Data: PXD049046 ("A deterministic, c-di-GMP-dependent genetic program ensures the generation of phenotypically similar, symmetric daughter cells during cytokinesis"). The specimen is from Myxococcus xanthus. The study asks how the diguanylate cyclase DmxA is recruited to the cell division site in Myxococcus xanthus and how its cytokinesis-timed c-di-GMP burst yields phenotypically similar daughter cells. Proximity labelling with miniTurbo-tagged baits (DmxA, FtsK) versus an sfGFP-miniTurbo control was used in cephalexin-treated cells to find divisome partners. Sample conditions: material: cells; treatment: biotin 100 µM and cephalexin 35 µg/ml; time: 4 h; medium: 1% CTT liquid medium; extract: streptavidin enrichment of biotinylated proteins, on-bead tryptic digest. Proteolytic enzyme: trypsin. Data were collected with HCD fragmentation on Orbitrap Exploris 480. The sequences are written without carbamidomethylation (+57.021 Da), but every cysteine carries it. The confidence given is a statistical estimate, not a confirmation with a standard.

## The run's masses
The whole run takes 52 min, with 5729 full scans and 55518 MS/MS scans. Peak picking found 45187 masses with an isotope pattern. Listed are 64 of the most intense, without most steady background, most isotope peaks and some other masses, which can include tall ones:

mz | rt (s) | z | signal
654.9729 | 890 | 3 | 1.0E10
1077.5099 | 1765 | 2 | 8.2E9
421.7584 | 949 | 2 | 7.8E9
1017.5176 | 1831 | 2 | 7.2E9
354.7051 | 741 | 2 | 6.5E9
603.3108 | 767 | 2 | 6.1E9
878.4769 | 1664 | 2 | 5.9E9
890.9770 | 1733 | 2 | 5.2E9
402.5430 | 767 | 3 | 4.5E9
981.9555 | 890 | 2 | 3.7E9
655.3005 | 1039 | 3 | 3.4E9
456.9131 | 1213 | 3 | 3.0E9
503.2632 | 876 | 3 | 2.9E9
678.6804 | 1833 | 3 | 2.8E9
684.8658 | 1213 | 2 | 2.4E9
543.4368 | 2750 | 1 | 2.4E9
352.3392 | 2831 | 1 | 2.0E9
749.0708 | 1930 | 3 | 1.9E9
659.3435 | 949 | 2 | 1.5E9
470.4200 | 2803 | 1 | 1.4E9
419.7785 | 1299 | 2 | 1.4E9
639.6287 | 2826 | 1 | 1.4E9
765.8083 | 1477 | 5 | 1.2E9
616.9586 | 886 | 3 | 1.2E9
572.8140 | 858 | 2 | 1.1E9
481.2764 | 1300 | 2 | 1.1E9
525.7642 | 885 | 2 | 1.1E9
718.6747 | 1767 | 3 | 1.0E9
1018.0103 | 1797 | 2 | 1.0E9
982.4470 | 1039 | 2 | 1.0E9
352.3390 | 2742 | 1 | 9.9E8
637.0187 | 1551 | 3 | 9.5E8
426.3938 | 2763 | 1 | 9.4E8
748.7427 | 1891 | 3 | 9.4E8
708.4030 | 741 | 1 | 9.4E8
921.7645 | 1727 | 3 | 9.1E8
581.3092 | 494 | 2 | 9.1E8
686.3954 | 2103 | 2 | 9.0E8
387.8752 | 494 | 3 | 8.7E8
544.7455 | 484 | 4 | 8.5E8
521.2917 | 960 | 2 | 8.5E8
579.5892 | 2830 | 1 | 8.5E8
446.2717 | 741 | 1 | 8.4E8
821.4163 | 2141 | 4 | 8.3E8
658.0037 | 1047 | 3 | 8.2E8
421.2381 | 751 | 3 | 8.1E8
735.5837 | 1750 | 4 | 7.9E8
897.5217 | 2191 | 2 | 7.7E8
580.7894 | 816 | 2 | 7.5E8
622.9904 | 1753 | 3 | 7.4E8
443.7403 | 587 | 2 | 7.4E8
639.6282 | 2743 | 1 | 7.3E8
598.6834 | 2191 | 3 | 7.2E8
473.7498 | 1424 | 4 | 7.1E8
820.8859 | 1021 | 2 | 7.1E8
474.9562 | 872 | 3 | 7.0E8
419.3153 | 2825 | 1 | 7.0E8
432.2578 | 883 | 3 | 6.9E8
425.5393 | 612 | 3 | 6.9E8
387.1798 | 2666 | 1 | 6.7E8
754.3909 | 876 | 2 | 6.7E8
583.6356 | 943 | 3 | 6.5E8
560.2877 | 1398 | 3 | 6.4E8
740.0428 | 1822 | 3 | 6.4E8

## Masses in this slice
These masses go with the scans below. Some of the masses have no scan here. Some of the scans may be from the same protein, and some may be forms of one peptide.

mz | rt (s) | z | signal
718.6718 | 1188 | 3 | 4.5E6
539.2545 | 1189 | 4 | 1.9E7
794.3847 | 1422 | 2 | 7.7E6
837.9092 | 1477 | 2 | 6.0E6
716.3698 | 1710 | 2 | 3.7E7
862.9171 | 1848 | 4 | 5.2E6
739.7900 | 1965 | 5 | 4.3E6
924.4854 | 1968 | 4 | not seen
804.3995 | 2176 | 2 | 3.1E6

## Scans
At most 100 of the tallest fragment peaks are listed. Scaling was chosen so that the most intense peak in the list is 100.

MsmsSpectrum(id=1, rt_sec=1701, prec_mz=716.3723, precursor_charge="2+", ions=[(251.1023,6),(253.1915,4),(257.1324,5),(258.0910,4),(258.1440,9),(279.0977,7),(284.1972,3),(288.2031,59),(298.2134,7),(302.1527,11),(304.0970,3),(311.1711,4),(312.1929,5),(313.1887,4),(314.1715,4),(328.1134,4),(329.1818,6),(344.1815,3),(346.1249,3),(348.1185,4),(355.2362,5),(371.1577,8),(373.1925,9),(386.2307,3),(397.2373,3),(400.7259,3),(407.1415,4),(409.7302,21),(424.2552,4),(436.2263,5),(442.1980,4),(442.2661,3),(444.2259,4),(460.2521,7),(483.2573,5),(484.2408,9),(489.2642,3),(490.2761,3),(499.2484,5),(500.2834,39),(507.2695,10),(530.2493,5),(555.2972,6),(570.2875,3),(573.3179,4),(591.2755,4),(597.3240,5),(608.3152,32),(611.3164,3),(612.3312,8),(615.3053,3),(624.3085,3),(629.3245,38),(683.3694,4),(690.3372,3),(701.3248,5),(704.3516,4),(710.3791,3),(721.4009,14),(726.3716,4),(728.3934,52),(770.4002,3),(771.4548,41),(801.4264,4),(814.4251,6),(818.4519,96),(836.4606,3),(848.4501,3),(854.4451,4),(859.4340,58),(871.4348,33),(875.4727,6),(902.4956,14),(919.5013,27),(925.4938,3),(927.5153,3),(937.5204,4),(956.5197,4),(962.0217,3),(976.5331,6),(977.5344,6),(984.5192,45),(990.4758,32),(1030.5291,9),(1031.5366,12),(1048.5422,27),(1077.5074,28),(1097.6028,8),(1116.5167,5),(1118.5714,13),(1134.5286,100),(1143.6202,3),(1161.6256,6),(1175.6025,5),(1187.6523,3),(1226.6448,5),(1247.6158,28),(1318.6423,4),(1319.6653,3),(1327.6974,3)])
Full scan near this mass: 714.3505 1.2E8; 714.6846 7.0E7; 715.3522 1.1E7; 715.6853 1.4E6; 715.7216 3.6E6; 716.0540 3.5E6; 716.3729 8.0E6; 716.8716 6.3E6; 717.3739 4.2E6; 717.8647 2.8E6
Interpretation: ALIGSMMVEPDLR, probability 99%
Protein: Transcriptional regulator, TetR family (MXAN_0090, Q1DG50)
Ions assigned: int. IGS 258.1440, int. LIG 284.1972, y2 288.2031, b3 298.2134, b4 355.2362, int. GSMM 407.1415, b5-H2O 424.2552, b5 442.2661, y4-NH3 483.2573, y4 500.2834, y9-H2O++ 530.2493, b6-H2O 555.2972, y5-H2O 611.3164, y11-H2O++ 615.3053, y11++ 624.3085, y5 629.3245, b7 704.3516, y6-H2O 710.3791, y6 728.3934, y7 859.4340, y8 990.4758, y9 1077.5074, y10-H2O 1116.5167, y10 1134.5286, y11 1247.6158
Another precursor seems to contribute: GLMAKPSGEIIETPITANFR, 3+, precursor 715.72. Ions: b3 302.1527, b4 373.1925, y4 507.2695, y5 608.3152, y6 721.4009, y7 818.4519, b9 871.4348, y8 919.5013, b10 984.5192, y9 1048.5422, b11 1097.6028, y10 1161.6256, b12 1226.6448, b13 1327.6974

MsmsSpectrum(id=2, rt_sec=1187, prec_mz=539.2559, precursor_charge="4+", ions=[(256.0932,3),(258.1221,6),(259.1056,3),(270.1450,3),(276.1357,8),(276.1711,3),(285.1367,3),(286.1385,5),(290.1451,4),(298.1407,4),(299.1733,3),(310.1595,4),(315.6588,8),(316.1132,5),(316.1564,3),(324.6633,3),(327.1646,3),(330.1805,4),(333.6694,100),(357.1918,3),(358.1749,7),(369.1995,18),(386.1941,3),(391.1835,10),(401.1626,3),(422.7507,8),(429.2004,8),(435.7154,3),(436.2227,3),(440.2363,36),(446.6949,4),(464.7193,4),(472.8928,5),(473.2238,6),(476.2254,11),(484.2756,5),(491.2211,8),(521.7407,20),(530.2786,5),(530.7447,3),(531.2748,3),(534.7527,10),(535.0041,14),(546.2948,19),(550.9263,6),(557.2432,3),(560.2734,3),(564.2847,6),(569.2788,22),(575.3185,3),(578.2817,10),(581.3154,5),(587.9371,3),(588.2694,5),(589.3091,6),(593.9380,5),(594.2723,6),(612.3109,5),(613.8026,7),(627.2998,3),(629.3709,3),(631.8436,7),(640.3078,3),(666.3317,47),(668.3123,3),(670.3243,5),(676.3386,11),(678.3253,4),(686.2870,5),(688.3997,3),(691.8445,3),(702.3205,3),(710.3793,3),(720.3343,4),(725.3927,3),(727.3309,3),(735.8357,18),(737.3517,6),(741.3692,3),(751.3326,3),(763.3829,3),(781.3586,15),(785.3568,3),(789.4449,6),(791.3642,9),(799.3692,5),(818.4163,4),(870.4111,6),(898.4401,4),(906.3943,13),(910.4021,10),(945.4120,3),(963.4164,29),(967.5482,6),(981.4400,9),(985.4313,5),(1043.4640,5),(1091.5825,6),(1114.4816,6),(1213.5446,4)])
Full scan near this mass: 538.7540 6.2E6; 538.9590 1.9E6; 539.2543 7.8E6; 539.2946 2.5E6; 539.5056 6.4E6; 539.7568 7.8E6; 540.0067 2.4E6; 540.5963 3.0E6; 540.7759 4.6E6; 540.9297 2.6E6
Interpretation: QFVESFHANIAEDPEAHGR, probability 99%
Protein: Transcriptional regulator, TetR family (MXAN_0090, Q1DG50)
Ions assigned: b2-H2O 258.1221, b2-NH3 259.1056, b2 276.1357, int. FH 285.1367, int. PEA 298.1407, int. ANI 299.1733, int. AED 316.1132, y6-H2O++ 324.6633, y6++ 333.6694, b3-H2O 357.1918, b3-NH3 358.1749, y3 369.1995, y7++ 391.1835, b7-H2O++ 429.2004, y4 440.2363, y8-H2O++ 446.6949, b8-H2O++ 464.7193, y13+++ 472.8928, y13+++ iso1 473.2238, y9++ 491.2211, b9-H2O++ 521.7407, b9++ 530.7447, p-H2O++++ 534.7527, p-NH3++++ 535.0041, y15+++ 550.9263, y5 569.2788, b10-H2O++ 578.2817, y16+++ 593.9380, y16+++ iso1 594.2723, b11-H2O++ 613.8026, y12++ 640.3078, y6 666.3317, b12-H2O++ 678.3253, b6-H2O 720.3343, b13-H2O++ 735.8357, y7 781.3586, y8 910.4021, y9 981.4400, b9-NH3 1043.4640
Another precursor seems to contribute: LGDDSLWDR, 2+, precursor 538.75. Ions: b3 286.1385, y2 290.1451, y3 476.2254, y4 589.3091, y5 676.3386, y6 791.3642, y7 906.3943, y8 963.4164

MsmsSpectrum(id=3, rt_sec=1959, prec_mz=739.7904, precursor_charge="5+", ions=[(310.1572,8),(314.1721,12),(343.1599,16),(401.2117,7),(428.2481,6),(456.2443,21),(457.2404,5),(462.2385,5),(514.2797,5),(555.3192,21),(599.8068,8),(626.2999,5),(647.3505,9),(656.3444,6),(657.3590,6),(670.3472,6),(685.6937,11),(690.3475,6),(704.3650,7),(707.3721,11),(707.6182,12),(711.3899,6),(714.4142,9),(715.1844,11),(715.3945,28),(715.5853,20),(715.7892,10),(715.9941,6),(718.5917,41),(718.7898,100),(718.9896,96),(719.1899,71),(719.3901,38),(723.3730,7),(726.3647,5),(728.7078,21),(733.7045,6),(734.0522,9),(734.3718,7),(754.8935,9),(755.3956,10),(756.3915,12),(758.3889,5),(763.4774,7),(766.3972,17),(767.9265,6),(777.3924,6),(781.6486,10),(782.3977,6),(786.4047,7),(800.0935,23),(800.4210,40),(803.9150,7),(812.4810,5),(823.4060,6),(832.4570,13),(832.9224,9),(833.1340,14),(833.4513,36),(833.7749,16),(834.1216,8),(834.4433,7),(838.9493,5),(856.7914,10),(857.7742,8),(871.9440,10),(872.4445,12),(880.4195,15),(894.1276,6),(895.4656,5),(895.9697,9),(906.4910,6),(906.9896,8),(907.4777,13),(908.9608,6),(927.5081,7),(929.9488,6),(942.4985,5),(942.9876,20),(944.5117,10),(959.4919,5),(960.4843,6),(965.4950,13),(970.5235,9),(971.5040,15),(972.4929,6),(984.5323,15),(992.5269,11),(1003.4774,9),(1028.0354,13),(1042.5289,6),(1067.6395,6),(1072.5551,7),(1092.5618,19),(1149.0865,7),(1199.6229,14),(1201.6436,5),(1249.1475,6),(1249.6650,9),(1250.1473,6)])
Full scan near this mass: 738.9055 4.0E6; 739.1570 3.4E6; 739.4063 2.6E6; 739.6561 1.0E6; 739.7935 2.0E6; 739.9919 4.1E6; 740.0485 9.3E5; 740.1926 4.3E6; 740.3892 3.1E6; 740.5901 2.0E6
Interpretation: AAAELVTQGGTQAVTLEAVAAHAGVTKGGLQHHFK(+226.08), probability 25%; alternatively AAAELVTQGGTQAVTLEAVAAHAGVTK(+226.08)GGLQHHFK, probability 10%; alternatively something unlisted, probability 65%
Protein: Transcriptional regulator, TetR family (MXAN_0090, Q1DG50), if the peptide is right
Ions assigned for the leading candidate: b4 343.1599, a5 428.2481, b5 456.2443, b6 555.3192, y18+++ 685.6937, y19+++ 728.7078, y20+++ 766.3972, y21+++ 800.0935, y21+++ iso1 800.4210, y23+++ 856.7914, y14++ 871.9440, y14++ iso1 872.4445, y15++ 907.4777, y16++ 942.9876, y17++ 992.5269, y18++ 1028.0354, b23-NH3++ 1072.5551, y7 1092.5618, y20++ 1149.0865, y21++ 1199.6229, y22++ 1249.1475

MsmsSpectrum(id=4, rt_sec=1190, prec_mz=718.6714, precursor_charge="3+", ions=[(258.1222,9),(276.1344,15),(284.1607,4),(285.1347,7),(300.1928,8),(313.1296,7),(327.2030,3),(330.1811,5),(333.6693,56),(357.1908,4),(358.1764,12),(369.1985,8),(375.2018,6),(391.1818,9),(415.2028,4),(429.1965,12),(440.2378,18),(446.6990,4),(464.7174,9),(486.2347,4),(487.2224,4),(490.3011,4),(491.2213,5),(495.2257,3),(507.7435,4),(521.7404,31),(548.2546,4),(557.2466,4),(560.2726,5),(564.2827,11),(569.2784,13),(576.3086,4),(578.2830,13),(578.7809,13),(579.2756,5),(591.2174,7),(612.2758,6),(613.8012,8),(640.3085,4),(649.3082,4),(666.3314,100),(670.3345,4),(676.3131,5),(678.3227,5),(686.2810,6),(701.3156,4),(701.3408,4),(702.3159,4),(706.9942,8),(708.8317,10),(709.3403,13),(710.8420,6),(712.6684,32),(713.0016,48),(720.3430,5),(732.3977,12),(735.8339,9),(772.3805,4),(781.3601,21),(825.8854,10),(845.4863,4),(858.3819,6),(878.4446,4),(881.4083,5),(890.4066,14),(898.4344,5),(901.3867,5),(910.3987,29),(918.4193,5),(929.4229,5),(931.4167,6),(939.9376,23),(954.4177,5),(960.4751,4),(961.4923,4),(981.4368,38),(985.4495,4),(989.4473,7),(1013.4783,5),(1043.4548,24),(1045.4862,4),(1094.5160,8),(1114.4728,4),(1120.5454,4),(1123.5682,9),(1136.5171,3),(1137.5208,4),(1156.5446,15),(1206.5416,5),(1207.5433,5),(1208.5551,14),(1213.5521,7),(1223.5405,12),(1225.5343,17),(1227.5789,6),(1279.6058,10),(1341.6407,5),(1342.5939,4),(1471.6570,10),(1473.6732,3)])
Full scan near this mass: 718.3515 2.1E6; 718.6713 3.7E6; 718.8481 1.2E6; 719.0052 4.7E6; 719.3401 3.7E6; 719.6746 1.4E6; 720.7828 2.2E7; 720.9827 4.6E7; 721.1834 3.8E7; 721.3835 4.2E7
The same neutral mass as scan 2, at another charge and at about the same time. Recurring here: that scan's y6, y6++, y7, y7++, y8, y9, y9++ and y12++.
Interpretation: QFVESFHANIAEDPEAHGR, probability 99%
Protein: Transcriptional regulator, TetR family (MXAN_0090, Q1DG50)
Ions assigned: b2-H2O 258.1222, b2 276.1344, int. FH 285.1347, y6++ 333.6693, b3-H2O 357.1908, b3-NH3 358.1764, y3 369.1985, b3 375.2018, y7++ 391.1818, b7-H2O++ 429.1965, y4 440.2378, y8-H2O++ 446.6990, b8-H2O++ 464.7174, b4-H2O 486.2347, b4-NH3 487.2224, y9++ 491.2213, b9-H2O++ 521.7404, y5 569.2784, b10-H2O++ 578.2830, b10-NH3++ 578.7809, b11-H2O++ 613.8012, y12++ 640.3085, y6-NH3 649.3082, y6 666.3314, b12-H2O++ 678.3227, y13++ 708.8317, p-H2O+++ 712.6684, p-NH3+++ 713.0016, b6-H2O 720.3430, b13-H2O++ 735.8339, y7 781.3601, y15++ 825.8854, b7-NH3 858.3819, y16-H2O++ 881.4083, y16++ 890.4066, y8 910.3987, b8-NH3 929.4229, y17-NH3++ 931.4167, y17++ 939.9376, y9 981.4368, y18++ 1013.4783, b9-NH3 1043.4548, y10 1094.5160, b10-NH3 1156.5446, y11 1208.5551, b11-NH3 1227.5789, y12 1279.6058, b13-NH3 1471.6570

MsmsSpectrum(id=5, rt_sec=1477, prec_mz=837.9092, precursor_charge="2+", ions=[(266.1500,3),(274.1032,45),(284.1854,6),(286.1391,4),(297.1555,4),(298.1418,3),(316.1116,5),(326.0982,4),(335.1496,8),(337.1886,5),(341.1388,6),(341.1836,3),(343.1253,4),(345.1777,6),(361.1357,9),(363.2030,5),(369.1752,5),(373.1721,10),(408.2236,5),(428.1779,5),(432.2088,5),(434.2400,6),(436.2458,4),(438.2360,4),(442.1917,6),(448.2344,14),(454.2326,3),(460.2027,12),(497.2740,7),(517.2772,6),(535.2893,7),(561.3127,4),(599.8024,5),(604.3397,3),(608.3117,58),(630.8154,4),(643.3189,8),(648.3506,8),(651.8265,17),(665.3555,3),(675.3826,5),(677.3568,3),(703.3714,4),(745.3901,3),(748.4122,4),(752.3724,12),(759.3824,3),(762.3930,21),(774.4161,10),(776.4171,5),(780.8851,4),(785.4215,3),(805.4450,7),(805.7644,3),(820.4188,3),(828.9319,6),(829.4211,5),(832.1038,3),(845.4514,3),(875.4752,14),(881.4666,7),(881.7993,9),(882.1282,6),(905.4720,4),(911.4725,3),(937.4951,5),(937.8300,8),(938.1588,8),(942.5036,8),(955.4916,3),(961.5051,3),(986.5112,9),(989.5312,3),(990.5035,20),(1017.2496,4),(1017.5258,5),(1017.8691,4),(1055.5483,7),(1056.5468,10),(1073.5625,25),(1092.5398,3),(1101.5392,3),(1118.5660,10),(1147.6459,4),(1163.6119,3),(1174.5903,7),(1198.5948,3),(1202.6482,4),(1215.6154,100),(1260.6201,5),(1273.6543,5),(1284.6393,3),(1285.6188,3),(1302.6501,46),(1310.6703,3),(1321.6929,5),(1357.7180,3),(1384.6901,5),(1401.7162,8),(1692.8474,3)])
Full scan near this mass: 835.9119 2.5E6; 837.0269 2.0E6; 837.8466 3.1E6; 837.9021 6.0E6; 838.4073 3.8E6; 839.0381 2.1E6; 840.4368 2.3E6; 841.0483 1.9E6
Interpretation: SGEVSPQDINSIICR, probability 65%; alternatively SGEVSPQDINSLICR, probability 35%
Protein: Transcriptional regulator, TetR family (MXAN_0090, Q1DG50)
Ions assigned for the leading candidate: b3 274.1032, int. GEV 286.1391, y2 335.1496, a4 345.1777, b4 373.1721, int. SPQD 428.1779, a5 432.2088, b5-H2O 442.1917, y3 448.2344, int. PQDI 454.2326, b5 460.2027, y4 561.3127, y10-NH3++ 599.8024, y10++ 608.3117, y11-NH3++ 643.3189, y5 648.3506, y11++ 651.8265, y6 762.3930, y7 875.4752, y8 990.5035, y9-NH3 1101.5392, y9 1118.5660, y10-NH3 1198.5948, y10 1215.6154, y11-H2O 1284.6393, y11-NH3 1285.6188, y11 1302.6501, y12-NH3 1384.6901, y12 1401.7162

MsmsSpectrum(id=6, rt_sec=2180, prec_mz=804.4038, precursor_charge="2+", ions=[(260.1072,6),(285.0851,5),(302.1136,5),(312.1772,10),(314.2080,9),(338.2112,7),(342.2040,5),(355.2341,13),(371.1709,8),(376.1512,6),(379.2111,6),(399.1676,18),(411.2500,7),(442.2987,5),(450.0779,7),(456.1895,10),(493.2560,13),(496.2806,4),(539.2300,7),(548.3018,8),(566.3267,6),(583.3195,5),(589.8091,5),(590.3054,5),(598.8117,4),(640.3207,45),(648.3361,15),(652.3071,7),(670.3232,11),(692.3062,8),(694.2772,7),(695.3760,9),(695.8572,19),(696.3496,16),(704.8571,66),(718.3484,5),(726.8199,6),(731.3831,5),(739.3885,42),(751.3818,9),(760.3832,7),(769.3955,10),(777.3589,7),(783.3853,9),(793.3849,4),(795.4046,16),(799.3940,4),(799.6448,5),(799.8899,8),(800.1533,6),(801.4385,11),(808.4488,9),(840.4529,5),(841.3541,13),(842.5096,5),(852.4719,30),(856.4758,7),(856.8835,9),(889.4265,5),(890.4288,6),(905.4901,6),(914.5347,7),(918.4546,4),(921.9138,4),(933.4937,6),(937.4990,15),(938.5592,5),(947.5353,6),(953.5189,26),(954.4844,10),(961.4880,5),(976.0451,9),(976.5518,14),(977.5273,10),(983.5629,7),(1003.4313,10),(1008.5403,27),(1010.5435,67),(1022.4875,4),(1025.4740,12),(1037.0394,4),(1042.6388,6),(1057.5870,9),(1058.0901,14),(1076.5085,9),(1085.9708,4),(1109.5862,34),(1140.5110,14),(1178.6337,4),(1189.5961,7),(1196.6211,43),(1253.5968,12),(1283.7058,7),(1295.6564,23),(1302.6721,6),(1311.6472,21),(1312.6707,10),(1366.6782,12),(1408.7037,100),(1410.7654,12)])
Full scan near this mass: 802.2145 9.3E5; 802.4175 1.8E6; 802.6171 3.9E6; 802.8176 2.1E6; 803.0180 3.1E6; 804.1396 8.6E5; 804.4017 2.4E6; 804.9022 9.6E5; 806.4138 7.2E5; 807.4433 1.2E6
Interpretation: QLLLDALFEEM(+15.99)NR, probability 90%
Protein: Transcriptional regulator, TetR family (MXAN_0090, Q1DG50)
Ions assigned: b3-NH3 338.2112, b3 355.2341, b5-NH3 566.3267, y5 694.2772, y12-H2O++ 731.3831, y6-CH4SO 777.3589, p-H2O++ 795.4046, y6 841.3541, b8 914.5347, y8 1025.4740, y9-CH4SO 1076.5085, y9 1140.5110, y10-CH4SO 1189.5961, y10 1253.5968, y11-CH4SO 1302.6721, y11 1366.6782

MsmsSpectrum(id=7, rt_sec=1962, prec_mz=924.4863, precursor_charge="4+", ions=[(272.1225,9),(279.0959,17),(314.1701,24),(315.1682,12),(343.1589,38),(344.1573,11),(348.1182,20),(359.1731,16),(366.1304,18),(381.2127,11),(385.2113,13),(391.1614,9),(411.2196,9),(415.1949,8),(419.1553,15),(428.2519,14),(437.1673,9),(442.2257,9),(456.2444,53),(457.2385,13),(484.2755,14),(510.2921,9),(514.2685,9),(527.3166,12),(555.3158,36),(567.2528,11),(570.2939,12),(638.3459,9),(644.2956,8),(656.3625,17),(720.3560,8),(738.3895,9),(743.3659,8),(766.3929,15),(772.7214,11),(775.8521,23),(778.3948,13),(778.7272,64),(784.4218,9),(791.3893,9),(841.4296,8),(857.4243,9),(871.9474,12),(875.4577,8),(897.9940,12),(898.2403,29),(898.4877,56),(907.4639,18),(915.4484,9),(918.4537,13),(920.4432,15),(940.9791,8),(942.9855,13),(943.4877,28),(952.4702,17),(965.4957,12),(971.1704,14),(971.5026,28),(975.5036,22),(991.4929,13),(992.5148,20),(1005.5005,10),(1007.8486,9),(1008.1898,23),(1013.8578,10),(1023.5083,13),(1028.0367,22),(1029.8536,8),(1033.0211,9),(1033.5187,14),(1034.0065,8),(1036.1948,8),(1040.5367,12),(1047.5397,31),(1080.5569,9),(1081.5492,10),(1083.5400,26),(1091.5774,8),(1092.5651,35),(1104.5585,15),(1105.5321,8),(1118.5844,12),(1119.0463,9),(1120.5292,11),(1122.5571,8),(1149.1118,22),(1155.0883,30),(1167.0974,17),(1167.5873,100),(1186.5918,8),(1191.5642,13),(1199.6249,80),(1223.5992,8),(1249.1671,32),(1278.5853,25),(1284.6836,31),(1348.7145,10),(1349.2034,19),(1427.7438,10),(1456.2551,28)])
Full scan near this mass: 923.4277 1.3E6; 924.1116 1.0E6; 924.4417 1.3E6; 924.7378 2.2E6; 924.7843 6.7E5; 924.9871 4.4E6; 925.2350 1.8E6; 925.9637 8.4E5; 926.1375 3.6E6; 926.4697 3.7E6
Interpretation: AAAELVTQGGTQAVTLEAVAAHAGVTKGGLQHHFK(+226.08), probability 40%; alternatively AAAELVTQGGTQAVTLEAVAAHAGVTK(+226.08)GGLQHHFK, probability 35%; alternatively something unlisted, probability 25%
Protein: Transcriptional regulator, TetR family (MXAN_0090, Q1DG50), if the peptide is right
Ions assigned for the leading candidate: int. AAE 272.1225, int. AEL 314.1701, a4 315.1682, b4 343.1589, int. TQGG 344.1573, a5 428.2519, b5 456.2444, a6 527.3166, b6 555.3158, b7-H2O 638.3459, b7 656.3625, y20+++ 766.3929, b8 784.4218, b9 841.4296, y14++ 871.9474, y15++ 907.4639, y16++ 942.9855, y16++ iso1 943.4877, y27+++ 971.1704, y27+++ iso1 971.5026, y17++ 992.5148, y28+++ 1013.8578, y18++ 1028.0367, y29+++ 1047.5397, y30+++ 1080.5569, y19-H2O++ 1083.5400, y19++ 1092.5651, y20++ 1149.1118, y21++ 1199.6249, y22++ 1249.1671, y23++ 1284.6836, y24++ 1348.7145, y26++ 1427.7438, y27++ 1456.2551

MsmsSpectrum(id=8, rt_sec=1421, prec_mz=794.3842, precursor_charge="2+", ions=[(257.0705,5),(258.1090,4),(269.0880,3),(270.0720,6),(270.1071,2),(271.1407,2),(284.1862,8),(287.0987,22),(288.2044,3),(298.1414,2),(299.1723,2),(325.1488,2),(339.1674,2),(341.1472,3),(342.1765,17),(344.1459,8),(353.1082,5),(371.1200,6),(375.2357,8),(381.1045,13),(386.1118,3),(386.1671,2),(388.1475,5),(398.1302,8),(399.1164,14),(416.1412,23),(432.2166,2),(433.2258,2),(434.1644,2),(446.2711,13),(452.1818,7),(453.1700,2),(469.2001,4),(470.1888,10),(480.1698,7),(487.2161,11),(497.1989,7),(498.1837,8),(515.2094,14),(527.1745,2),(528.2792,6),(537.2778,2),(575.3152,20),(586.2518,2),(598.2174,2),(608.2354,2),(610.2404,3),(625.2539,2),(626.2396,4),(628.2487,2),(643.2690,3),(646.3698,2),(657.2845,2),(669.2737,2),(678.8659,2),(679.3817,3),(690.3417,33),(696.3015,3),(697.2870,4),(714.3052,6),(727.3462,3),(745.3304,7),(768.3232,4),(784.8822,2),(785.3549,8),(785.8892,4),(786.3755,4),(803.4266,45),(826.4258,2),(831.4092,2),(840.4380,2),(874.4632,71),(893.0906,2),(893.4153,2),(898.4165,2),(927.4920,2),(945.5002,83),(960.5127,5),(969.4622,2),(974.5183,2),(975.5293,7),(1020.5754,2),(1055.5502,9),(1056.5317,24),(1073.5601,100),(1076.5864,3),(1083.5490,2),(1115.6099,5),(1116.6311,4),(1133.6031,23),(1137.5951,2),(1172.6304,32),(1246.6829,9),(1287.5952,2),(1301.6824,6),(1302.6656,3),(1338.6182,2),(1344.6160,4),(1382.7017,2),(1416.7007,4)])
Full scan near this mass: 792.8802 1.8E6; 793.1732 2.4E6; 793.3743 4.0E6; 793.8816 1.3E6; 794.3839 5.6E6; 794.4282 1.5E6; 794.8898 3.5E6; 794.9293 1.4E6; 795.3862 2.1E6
Interpretation: GNDEVQAALDEASLR, probability 99%
Protein: Adventurous gliding motility protein R (aglR, Q84FB8)
Ions assigned: b3-H2O 269.0880, b3-NH3 270.0720, int. QAA 271.1407, b3 287.0987, y2 288.2044, int. VQA 299.1723, int. DEV 344.1459, y3 375.2357, a4 388.1475, b4-H2O 398.1302, b4-NH3 399.1164, b4 416.1412, y4 446.2711, a5 487.2161, b5-H2O 497.1989, b5-NH3 498.1837, b5 515.2094, y10-H2O++ 528.2792, y10++ 537.2778, y5 575.3152, b6-H2O 625.2539, b6-NH3 626.2396, b6 643.2690, y6 690.3417, b7-H2O 696.3015, b7 714.3052, b8-NH3 768.3232, y7 803.4266, y8 874.4632, y9-H2O 927.4920, y9 945.5002, y10-H2O 1055.5502, y10-NH3 1056.5317, y10 1073.5601, y11 1172.6304, y13 1416.7007

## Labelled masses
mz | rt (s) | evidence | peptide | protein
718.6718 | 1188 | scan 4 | QFVESFHANIAEDPEAHGR | Transcriptional regulator, TetR family (Q1DG50)
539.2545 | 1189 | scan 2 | QFVESFHANIAEDPEAHGR | Transcriptional regulator, TetR family (Q1DG50)
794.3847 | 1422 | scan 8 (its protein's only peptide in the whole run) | GNDEVQAALDEASLR | aglR (rests on one peptide)
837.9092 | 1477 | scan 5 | SGEVSPQDINSIICR (I or L uncertain) | Transcriptional regulator, TetR family (Q1DG50)
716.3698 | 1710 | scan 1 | ALIGSMMVEPDLR | Transcriptional regulator, TetR family (Q1DG50)
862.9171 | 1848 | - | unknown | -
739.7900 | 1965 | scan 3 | AAAELVTQGGTQAVTLEAVAAHAGVTKGGLQHHFK(+226.08) (only a guess) | Transcriptional regulator, TetR family (Q1DG50), if the peptide is right
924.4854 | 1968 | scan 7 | AAAELVTQGGTQAVTLEAVAAHAGVTKGGLQHHFK(+226.08) (only a guess) | Transcriptional regulator, TetR family (Q1DG50), if the peptide is right
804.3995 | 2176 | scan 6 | QLLLDALFEEM(+15.99)NR | Transcriptional regulator, TetR family (Q1DG50)

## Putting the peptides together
- Scans 1, 2, 4, 5 and 6: 4 peptides of Transcriptional regulator, TetR family (MXAN_0090, Q1DG50). These scans cover residues 62-93, 117-129 and 144-158 of its 193 residues. Scans 3 and 7 may belong here too.